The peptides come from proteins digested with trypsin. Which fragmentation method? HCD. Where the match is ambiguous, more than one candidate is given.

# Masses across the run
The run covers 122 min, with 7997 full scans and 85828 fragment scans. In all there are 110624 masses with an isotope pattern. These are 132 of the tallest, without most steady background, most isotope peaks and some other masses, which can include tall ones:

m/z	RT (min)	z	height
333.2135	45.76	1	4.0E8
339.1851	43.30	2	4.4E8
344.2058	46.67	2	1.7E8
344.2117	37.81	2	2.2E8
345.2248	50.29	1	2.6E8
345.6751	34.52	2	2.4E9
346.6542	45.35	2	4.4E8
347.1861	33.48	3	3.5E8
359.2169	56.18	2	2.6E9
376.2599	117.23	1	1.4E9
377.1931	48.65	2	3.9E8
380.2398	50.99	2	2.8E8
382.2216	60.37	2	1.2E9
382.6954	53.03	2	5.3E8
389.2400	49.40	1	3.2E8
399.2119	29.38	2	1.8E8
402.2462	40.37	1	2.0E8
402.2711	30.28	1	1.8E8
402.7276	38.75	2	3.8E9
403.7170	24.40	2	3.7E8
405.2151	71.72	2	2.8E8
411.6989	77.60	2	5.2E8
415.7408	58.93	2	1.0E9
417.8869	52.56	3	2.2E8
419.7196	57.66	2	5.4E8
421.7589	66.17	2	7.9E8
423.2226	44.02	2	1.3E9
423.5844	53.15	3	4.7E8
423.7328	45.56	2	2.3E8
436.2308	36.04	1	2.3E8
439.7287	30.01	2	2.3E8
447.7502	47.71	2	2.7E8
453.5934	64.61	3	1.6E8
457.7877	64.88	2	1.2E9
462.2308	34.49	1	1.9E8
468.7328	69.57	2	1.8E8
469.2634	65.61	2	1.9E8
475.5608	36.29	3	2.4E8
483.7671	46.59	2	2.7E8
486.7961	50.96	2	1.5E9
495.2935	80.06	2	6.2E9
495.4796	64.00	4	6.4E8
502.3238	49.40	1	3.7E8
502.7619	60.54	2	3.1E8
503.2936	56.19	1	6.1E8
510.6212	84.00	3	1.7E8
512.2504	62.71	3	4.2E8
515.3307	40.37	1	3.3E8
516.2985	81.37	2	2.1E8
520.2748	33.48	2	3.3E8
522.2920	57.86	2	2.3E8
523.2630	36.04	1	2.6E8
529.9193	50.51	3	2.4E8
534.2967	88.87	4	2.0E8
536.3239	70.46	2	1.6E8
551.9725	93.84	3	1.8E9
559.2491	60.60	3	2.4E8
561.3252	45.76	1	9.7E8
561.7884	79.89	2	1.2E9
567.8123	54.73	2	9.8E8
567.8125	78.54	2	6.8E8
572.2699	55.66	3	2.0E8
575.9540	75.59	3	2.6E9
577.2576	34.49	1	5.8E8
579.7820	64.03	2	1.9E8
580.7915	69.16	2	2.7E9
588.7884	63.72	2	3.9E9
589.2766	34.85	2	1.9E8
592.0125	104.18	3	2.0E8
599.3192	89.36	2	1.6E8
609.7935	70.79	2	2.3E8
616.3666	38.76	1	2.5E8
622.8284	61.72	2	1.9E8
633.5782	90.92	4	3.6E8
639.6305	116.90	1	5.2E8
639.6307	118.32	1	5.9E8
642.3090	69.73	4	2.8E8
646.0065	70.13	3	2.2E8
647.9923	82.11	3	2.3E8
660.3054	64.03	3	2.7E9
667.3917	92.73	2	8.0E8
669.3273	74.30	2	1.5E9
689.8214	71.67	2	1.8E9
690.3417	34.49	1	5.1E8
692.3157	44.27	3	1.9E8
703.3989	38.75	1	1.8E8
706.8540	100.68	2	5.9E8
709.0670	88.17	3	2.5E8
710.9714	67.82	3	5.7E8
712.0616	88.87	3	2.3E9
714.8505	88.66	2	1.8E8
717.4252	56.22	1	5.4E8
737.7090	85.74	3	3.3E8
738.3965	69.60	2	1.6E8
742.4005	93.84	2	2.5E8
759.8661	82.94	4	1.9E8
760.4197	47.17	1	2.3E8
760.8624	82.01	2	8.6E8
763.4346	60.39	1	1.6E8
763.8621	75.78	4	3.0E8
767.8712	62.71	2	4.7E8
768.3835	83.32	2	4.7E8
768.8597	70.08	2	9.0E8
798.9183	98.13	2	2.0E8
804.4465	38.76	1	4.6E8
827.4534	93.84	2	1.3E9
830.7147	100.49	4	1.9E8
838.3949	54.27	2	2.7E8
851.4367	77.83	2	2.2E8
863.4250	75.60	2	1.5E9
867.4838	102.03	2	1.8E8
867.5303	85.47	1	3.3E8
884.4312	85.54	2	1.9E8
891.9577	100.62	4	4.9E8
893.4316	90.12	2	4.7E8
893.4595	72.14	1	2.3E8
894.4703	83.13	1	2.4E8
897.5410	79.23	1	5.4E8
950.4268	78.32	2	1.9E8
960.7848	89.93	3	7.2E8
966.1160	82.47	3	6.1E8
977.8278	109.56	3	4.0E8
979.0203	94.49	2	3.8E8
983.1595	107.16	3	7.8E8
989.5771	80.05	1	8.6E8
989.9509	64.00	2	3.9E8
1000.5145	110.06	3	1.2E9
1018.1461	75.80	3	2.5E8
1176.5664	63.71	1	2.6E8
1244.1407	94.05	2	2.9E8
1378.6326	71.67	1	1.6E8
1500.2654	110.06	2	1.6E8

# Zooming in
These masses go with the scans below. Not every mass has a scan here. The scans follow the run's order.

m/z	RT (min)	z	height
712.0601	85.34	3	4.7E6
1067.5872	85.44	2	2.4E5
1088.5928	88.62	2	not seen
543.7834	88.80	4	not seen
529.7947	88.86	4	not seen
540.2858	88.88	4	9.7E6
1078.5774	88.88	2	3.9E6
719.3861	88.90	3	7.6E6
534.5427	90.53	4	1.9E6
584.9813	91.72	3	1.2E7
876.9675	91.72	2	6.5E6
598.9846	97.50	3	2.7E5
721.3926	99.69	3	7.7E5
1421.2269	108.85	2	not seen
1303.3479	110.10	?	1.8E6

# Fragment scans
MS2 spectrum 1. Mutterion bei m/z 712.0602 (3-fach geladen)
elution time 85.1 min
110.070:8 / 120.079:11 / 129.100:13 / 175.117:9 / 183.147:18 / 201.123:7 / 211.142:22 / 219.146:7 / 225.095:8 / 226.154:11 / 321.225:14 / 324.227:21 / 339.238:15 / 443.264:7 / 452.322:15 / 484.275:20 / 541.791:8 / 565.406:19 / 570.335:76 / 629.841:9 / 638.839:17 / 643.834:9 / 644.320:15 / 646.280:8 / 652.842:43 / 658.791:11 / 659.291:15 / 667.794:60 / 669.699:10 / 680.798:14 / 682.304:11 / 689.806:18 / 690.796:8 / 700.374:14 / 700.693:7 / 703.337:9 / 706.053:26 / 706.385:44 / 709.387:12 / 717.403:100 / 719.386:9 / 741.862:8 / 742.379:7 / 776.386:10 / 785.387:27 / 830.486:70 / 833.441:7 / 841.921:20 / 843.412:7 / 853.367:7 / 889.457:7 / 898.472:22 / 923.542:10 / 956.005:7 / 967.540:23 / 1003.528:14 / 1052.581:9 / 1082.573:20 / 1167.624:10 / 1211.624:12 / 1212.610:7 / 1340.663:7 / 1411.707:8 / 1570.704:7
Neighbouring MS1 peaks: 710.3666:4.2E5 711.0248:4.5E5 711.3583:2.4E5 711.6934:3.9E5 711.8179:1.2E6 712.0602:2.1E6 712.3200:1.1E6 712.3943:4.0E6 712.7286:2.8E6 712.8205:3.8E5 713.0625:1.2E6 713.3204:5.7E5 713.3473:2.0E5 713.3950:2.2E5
What each peak is: 175.117: y1, 570.335: y5, 717.403: y6, 830.486: y7, 967.540: y8, 484.275: y8^2, 1082.573: y9, 541.791: y9^2, 1211.624: y10, 1340.663: y11, 1411.707: y12, 741.862: y13^2, 785.387: y14^2, 841.921: y15^2, 898.472: y16^2, 1003.528: y18^2, 226.154: b2, 339.238: b3, 452.322: b4, 565.406: b5, 923.542: b9, 1052.581: b10, 1167.624: b11, 652.842: b12^2, 709.387: b13^2, 700.374: y6-NH3, 776.386: y14-H2O^2, 889.457: y16-H2O^2, 321.225: b3-H2O, 643.834: b12-H2O^2, 644.320: b12-NH3^2, 706.053: precursor-H2O^3, 706.385: precursor-NH3^3, 183.147: internal-PI-CO, 201.123: internal-IS, 211.142: internal-PI, 324.227: internal-PIL, 110.070: Imm-H, 120.079: Imm-F
Best match: KPILISAAEEDHIFPANLR
Chance of being right: 99%

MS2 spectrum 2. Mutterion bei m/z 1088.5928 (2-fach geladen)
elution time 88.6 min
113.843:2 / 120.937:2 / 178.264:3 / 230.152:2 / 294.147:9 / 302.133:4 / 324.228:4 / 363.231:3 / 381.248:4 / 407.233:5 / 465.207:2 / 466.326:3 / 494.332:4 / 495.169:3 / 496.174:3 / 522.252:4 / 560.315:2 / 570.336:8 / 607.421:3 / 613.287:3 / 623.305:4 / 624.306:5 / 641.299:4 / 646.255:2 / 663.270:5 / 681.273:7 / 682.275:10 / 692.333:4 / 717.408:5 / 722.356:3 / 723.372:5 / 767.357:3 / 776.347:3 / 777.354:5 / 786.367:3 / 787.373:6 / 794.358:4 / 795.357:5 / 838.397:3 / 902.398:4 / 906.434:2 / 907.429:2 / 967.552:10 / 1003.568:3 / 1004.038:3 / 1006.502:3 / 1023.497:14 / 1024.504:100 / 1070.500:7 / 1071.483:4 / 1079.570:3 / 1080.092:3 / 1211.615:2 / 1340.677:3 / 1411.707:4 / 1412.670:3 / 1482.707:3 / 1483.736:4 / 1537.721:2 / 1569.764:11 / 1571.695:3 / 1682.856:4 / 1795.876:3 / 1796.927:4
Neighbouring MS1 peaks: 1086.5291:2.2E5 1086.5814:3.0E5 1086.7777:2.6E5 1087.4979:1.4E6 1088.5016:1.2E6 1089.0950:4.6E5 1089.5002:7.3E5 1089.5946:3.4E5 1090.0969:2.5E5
Relative to scan 1, the neutral mass is about 42.01 Da heavier. Shared peaks include that scan's y5, y6, y8, y10, y11 and y12. Moved by the same mass: that scan's b3 to 381.248, b4 to 494.332, b5 to 607.421.
What each peak is: 570.336: y5, 717.408: y6, 967.552: y8, 1211.615: y10, 1340.677: y11, 1411.707: y12, 1482.707: y13, 1569.764: y14, 1682.856: y15, 381.248: b3, 494.332: b4, 607.421: b5, 1079.570: precursor-H2O^2, 1080.092: precursor-NH3^2
Best match: K(+42.01)PILISAAEEDHIFPANLR
Chance of being right: 75%
Next best: (+42.01)-KPILISAAEEDHIFPANLR (10%)

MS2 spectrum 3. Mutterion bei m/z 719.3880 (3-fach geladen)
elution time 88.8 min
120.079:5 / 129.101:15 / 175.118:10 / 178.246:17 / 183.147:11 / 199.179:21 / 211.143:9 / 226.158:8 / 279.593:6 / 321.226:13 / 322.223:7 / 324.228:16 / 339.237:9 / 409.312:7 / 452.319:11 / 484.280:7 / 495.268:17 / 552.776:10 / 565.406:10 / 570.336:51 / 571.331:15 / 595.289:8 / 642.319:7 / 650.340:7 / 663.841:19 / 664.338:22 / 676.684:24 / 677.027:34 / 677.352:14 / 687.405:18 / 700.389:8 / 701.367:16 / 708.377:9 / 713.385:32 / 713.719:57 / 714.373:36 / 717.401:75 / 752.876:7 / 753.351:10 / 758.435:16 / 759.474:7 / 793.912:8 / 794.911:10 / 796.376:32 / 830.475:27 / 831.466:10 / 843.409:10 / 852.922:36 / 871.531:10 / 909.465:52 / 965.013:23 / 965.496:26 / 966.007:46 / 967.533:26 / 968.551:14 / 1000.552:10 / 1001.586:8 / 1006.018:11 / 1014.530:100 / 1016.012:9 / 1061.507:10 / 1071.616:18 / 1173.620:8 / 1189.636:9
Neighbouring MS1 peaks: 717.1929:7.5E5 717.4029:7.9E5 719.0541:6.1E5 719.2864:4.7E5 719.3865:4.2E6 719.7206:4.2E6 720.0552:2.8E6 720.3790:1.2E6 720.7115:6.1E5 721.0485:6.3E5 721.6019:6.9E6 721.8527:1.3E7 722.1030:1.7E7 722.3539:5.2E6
Against scan 1, the neutral mass is about 21.98 Da heavier. Recurring here: that scan's b4, b5, y1, y5, y6, y7, y8 and y8^2. Moved by the same mass, divided by the ion's charge: that scan's b12^2 to 663.841, y9^2 to 552.776, y14^2 to 796.376, y15^2 to 852.922, y16^2 to 909.465.
What each peak is: 175.118: y1, 570.336: y5, 717.401: y6, 830.475: y7, 967.533: y8, 484.280: y8^2, 552.776: y9^2, 752.876: y13^2, 796.376: y14^2, 852.922: y15^2, 909.465: y16^2, 966.007: y17^2, 1014.530: y18^2, 676.684: y18^3, 226.158: b2, 339.237: b3, 452.319: b4, 565.406: b5, 663.841: b12^2, 793.912: b14^2, 700.389: y6-NH3, 1006.018: y18-NH3^2, 321.226: b3-H2O, 713.385: precursor-H2O^3, 713.719: precursor-NH3^3, 183.147: internal-PI-CO, 211.143: internal-PI, 324.228: internal-PIL, 495.268: internal-HIFP, 120.079: Imm-F, 664.338: b12^2 isotope
Best match: KPILISAAEEDHIFPANLR with a sodium ion in place of a proton (+21.982 Da) (unlocalised)
Chance of being right: 90%

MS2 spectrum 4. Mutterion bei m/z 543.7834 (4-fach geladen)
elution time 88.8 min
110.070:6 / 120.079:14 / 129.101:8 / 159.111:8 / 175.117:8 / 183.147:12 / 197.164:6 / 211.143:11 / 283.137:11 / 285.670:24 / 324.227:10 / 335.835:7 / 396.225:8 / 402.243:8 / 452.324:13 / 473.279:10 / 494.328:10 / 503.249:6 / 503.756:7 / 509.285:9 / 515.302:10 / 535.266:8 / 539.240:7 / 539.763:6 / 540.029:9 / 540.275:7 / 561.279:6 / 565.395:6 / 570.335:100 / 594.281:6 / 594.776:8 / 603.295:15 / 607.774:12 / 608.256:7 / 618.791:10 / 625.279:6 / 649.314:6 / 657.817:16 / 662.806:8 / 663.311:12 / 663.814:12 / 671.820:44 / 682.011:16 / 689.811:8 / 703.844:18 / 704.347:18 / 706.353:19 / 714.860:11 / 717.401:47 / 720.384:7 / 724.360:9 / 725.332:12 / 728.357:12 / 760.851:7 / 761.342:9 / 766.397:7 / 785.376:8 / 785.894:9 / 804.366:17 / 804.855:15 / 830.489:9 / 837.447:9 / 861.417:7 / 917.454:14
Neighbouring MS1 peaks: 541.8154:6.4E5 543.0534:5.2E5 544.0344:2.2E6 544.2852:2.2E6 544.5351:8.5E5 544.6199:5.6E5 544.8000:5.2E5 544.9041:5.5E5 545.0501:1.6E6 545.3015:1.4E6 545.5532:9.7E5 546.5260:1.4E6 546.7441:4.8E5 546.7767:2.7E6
Against scan 1, this peptide measures about 37.95 Da heavier. The peaks in common include scan 1's b4, y1, y5, y6 and y7. Moved by the same mass, divided by the ion's charge: that scan's b12^2 to 671.820, b13^2 to 728.357, y13^2 to 760.851, y14^2 to 804.366, y16^2 to 917.454.
What each peak is: 175.117: y1, 402.243: y3, 473.279: y4, 570.335: y5, 285.670: y5^2, 717.401: y6, 830.489: y7, 625.279: y10^2, 689.811: y11^2, 725.332: y12^2, 760.851: y13^2, 804.366: y14^2, 917.454: y16^2, 682.011: y18^3, 452.324: b4, 603.295: b11^2, 671.820: b12^2, 728.357: b13^2, 594.281: b11-H2O^2, 594.776: b11-NH3^2, 662.806: b12-H2O^2, 663.311: b12-NH3^2, 183.147: internal-PI-CO, 211.143: internal-PI, 324.227: internal-PIL, 396.225: internal-PANL, 110.070: Imm-H, 120.079: Imm-F, 663.814: b12-NH3^2 isotope
Best match: KPILISAAEEDHIFPANLR with a calcium ion in place of two protons (+37.947 Da); the site is not settled
Chance of being right: 90%

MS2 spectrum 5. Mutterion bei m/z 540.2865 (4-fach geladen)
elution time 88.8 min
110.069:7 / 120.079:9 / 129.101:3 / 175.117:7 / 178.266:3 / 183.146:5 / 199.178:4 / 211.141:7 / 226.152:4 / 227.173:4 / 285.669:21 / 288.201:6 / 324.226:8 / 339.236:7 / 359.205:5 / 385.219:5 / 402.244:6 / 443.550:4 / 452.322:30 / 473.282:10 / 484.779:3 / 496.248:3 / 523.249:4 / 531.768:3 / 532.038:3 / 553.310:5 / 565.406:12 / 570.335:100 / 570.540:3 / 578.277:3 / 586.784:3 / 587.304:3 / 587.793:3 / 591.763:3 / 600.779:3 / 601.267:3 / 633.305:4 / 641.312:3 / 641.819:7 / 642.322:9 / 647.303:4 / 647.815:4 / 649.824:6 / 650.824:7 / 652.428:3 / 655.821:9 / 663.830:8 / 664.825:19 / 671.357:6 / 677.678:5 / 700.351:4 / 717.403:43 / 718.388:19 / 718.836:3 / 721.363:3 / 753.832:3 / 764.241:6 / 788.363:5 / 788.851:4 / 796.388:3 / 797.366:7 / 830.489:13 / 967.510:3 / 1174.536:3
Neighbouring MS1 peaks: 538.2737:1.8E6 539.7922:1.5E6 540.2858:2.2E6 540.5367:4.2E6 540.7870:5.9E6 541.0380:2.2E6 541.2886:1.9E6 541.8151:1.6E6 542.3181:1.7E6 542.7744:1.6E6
Against scan 1, the neutral mass is about 23.96 Da heavier. The peaks in common include scan 1's b2, b3, b4, b5, y1, y5, y6 and y7. Shifted by that mass, divided by the ion's charge: scan 1's b12^2 to 664.825, b13^2 to 721.363, y14^2 to 797.366.
What each peak is: 175.117: y1, 288.201: y2, 402.244: y3, 473.282: y4, 570.335: y5, 285.669: y5^2, 717.403: y6, 359.205: y6^2, 830.489: y7, 797.366: y14^2, 226.152: b2, 339.236: b3, 452.322: b4, 565.406: b5, 652.428: b6, 664.825: b12^2, 443.550: b12^3, 721.363: b13^2, 385.219: y3-NH3, 553.310: y5-NH3, 788.363: y14-H2O^2, 788.851: y14-NH3^2, 1174.536: b11-NH3, 655.821: b12-H2O^2, 199.178: internal-IL-CO, 211.141: internal-PI, 227.173: internal-IL, 324.226: internal-PIL, 110.069: Imm-H, 120.079: Imm-F
Best match: KPILISAAEEDHIFPANLR and an aluminium ion in place of three protons (+23.958 Da), position not fixed by the fragments
Chance of being right: 90%

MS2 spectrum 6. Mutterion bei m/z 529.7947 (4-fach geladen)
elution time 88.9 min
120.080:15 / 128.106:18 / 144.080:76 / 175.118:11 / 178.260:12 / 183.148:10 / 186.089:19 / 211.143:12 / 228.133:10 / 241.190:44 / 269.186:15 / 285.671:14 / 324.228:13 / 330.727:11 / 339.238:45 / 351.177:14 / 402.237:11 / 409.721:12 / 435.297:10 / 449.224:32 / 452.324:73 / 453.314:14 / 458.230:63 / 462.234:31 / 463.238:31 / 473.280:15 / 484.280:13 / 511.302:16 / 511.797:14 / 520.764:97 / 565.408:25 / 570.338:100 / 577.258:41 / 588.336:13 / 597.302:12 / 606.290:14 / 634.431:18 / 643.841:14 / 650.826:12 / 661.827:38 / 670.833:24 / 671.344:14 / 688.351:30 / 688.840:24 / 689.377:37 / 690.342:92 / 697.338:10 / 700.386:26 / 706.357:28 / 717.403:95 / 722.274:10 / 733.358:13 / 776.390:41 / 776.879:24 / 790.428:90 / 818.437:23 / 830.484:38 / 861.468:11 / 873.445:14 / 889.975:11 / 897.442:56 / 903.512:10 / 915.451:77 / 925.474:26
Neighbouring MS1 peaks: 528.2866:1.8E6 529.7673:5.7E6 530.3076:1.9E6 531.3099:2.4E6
What each peak is: nothing assigned
Best match: no reliable match

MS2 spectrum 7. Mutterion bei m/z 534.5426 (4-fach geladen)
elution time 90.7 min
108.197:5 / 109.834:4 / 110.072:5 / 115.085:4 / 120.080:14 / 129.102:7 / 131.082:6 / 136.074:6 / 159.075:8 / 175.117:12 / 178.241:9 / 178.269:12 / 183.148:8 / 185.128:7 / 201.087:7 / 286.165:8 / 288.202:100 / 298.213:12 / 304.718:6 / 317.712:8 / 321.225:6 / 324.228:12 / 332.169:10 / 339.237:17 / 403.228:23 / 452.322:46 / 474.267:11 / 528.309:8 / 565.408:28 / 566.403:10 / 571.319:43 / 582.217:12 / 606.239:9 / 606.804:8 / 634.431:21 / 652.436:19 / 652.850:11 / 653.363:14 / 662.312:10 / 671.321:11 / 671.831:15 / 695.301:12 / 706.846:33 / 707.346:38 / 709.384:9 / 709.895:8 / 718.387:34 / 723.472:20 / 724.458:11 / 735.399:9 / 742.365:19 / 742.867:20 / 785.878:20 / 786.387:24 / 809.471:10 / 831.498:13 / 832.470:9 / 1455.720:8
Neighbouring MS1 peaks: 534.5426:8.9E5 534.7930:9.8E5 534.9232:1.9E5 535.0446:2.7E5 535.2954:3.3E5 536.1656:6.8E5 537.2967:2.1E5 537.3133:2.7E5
Relative to scan 1, the neutral mass is about 0.98 Da heavier. Shared peaks include scan 1's b3, b4, b5, b12^2, b13^2 and y1. Moved by the same mass, divided by the ion's charge: scan 1's y5 to 571.319, y6 to 718.387, y13^2 to 742.365, y14^2 to 785.878.
What each peak is: 175.117: y1, 288.202: y2, 403.228: y3, 474.267: y4, 571.319: y5, 286.165: y5^2, 718.387: y6, 606.804: y10^2, 671.321: y11^2, 706.846: y12^2, 742.365: y13^2, 785.878: y14^2, 339.237: b3, 452.322: b4, 565.408: b5, 652.436: b6, 723.472: b7, 652.850: b12^2, 709.384: b13^2, 662.312: y11-H2O^2, 321.225: b3-H2O, 634.431: b6-H2O, 317.712: b6-H2O^2, 131.082: internal-SA-CO, 159.075: internal-SA, 201.087: internal-AE, 324.228: internal-PIL, 110.072: Imm-H, 120.080: Imm-F, 707.346: y12^2 isotope, 742.867: y13^2 isotope, 786.387: y14^2 isotope
Best match: KPILISAAEEDHIFPAN(+0.98)LR
Chance of being right: 99%

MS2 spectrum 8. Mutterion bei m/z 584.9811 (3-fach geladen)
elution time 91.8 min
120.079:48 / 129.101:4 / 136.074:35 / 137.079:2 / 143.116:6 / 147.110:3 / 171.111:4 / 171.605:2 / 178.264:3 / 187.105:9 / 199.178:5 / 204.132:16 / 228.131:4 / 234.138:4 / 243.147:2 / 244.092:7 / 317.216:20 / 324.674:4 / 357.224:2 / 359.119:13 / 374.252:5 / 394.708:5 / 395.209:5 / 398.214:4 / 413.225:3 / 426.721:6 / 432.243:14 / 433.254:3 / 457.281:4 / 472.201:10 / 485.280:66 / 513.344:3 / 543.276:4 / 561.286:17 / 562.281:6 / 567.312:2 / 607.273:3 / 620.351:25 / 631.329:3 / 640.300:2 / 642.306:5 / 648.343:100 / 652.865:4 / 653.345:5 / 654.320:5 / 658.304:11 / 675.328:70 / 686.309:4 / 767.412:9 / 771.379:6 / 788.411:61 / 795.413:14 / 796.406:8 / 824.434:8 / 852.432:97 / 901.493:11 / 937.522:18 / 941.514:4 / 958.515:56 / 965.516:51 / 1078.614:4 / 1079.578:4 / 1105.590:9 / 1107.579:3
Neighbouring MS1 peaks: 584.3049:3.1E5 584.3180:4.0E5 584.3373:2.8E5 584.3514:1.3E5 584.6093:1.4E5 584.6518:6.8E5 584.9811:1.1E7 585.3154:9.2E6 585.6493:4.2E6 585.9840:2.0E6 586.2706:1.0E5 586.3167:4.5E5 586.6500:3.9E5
What each peak is: 147.110: y1, 204.132: y2, 317.216: y3, 432.243: y4, 561.286: y5, 675.328: y6, 788.411: y7, 394.708: y7^2, 901.493: y8, 958.515: y9, 1105.590: y10, 357.224: b3, 485.280: b4, 243.147: b4^2, 648.343: b5, 324.674: b5^2, 795.413: b6, 398.214: b6^2, 852.432: b7, 426.721: b7^2, 965.516: b8, 1078.614: b9, 129.101: y1-H2O, 187.105: y2-NH3, 543.276: y5-H2O, 658.304: y6-NH3, 771.379: y7-NH3, 120.079: b2-NH3^2, 234.138: b4-H2O^2, 620.351: a5, 767.412: a6, 824.434: a7, 937.522: a8, 143.116: internal-GL-CO, 171.111: internal-GL, 228.131: internal-LN, 244.092: internal-NE, 359.119: internal-NED, 472.201: internal-LNED, 136.074: Imm-Y, 137.079: Imm-Y isotope
Best match: RVTQYFGLLNEDLGK
Chance of being right: 99%

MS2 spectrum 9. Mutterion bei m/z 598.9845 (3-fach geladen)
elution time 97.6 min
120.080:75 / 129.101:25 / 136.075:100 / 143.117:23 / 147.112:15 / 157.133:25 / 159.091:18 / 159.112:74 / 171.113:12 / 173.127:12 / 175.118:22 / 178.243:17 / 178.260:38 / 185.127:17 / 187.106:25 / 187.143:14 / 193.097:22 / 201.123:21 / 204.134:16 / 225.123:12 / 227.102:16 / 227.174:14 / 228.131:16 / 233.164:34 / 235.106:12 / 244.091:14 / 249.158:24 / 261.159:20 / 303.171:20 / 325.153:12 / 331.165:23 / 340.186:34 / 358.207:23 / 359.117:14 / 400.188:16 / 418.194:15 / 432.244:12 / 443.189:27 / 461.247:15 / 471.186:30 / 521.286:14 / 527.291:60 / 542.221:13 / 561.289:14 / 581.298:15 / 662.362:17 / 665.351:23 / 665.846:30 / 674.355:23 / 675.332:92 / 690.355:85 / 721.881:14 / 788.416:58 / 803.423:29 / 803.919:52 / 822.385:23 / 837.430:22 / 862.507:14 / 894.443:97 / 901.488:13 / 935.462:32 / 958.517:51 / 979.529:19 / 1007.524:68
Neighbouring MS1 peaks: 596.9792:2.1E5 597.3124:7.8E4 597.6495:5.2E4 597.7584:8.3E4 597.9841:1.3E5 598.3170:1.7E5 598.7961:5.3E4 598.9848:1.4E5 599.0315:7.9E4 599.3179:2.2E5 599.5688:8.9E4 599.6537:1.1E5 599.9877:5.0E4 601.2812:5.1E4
Relative to scan 8, this peptide measures about 42.01 Da heavier. The peaks in common include that scan's y1, y2, y4, y5, y6, y7, y8 and y9. Shifted by that mass: that scan's b4 to 527.291, b5 to 690.355, b6 to 837.430, b7 to 894.443, b8 to 1007.524.
What each peak is: 147.112: y1, 204.134: y2, 159.112: y3^2, 432.244: y4, 561.289: y5, 675.332: y6, 788.416: y7, 901.488: y8, 958.517: y9, 527.291: b4, 690.355: b5, 837.430: b6, 894.443: b7, 1007.524: b8, 129.101: y1-H2O, 187.106: y2-NH3, 662.362: a5, 979.529: a8, 143.117: internal-GL-CO, 171.113: internal-GL, 173.127: internal-VT-CO, 201.123: internal-VT, 227.174: internal-LL, 228.131: internal-LN, 244.091: internal-NE, 359.117: internal-NED, 120.080: Imm-F, 136.075: Imm-Y
Best match: (+42.01)-RVTQYFGLLNEDLGK
Chance of being right: 75%

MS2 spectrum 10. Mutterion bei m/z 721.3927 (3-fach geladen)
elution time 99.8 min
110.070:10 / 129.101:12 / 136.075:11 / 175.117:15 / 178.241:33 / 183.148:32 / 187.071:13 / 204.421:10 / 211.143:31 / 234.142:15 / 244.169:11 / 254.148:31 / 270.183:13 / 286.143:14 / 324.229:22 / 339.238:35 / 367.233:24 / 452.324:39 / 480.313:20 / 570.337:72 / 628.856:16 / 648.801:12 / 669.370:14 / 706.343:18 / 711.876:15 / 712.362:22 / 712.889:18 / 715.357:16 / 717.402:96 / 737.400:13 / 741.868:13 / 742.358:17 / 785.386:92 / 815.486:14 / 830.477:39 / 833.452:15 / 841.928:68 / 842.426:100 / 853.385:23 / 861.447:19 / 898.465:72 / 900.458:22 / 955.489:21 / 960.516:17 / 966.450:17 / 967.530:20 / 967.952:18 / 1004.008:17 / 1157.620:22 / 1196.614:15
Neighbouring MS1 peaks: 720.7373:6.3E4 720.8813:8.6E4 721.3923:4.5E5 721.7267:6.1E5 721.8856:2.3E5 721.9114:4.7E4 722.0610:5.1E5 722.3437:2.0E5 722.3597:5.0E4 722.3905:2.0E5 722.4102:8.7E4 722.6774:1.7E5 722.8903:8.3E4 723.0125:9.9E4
Against scan 1, this peptide measures about 28.00 Da heavier. Shared peaks include that scan's y5, y6, y7, y8, y13^2, y14^2, y15^2 and y16^2. Moved by the same mass: that scan's b2 to 254.148, b3 to 367.233, b4 to 480.313.
What each peak is: 175.117: y1, 570.337: y5, 717.402: y6, 830.477: y7, 967.530: y8, 706.343: y12^2, 741.868: y13^2, 785.386: y14^2, 841.928: y15^2, 898.465: y16^2, 254.148: b2, 367.233: b3, 480.313: b4, 129.101: a1, 339.238: a3, 452.324: a4, 183.148: internal-PI-CO, 211.143: internal-PI, 324.229: internal-PIL, 110.070: Imm-H, 842.426: y15^2 isotope
Best match: K(+27.99)PILISAAEEDHIFPANLR
Chance of being right: 80%

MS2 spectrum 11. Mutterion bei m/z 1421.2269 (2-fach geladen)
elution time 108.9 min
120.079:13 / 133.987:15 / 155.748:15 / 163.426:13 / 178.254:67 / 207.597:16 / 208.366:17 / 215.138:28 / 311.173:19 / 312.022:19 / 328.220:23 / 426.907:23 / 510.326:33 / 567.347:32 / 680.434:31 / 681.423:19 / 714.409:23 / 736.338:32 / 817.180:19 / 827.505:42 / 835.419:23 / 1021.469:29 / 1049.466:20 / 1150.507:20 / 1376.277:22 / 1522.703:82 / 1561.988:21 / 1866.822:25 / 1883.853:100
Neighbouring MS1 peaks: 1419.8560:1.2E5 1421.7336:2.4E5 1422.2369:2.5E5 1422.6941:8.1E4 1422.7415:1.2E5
What each peak is: 736.338: y7, 835.419: y8, 1021.469: y10, 1150.507: y11, 1522.703: y14, 1883.853: y17, 215.138: b2, 328.220: b3, 1866.822: y17-NH3, 567.347: b6-H2O, 680.434: b7-H2O, 827.505: b8-H2O, 120.079: Imm-F
Best match: TIIVASLFLPYTPQFEADVTNSDTAK
Chance of being right: 90%

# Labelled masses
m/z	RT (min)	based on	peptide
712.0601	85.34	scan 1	KPILISAAEEDHIFPANLR
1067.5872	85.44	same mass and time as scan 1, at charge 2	KPILISAAEEDHIFPANLR
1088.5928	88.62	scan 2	K(+42.01)PILISAAEEDHIFPANLR (site uncertain)
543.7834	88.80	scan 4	KPILISAAEEDHIFPANLR and a calcium ion in place of two protons (+37.947 Da), position not fixed by the fragments
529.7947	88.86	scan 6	unassigned
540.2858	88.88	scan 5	KPILISAAEEDHIFPANLR, carrying an aluminium ion in place of three protons (+23.958 Da) at an undetermined site
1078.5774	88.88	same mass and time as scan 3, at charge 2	KPILISAAEEDHIFPANLR and a sodium ion in place of a proton (+21.982 Da), position not fixed by the fragments
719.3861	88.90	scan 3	KPILISAAEEDHIFPANLR, carrying a sodium ion in place of a proton (+21.982 Da) at an undetermined site
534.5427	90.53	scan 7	KPILISAAEEDHIFPAN(+0.98)LR
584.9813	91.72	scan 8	RVTQYFGLLNEDLGK
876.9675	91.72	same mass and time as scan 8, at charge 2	RVTQYFGLLNEDLGK
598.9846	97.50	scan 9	(+42.01)-RVTQYFGLLNEDLGK (uncertain)
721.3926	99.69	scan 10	K(+27.99)PILISAAEEDHIFPANLR (uncertain)
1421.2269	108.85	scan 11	TIIVASLFLPYTPQFEADVTNSDTAK
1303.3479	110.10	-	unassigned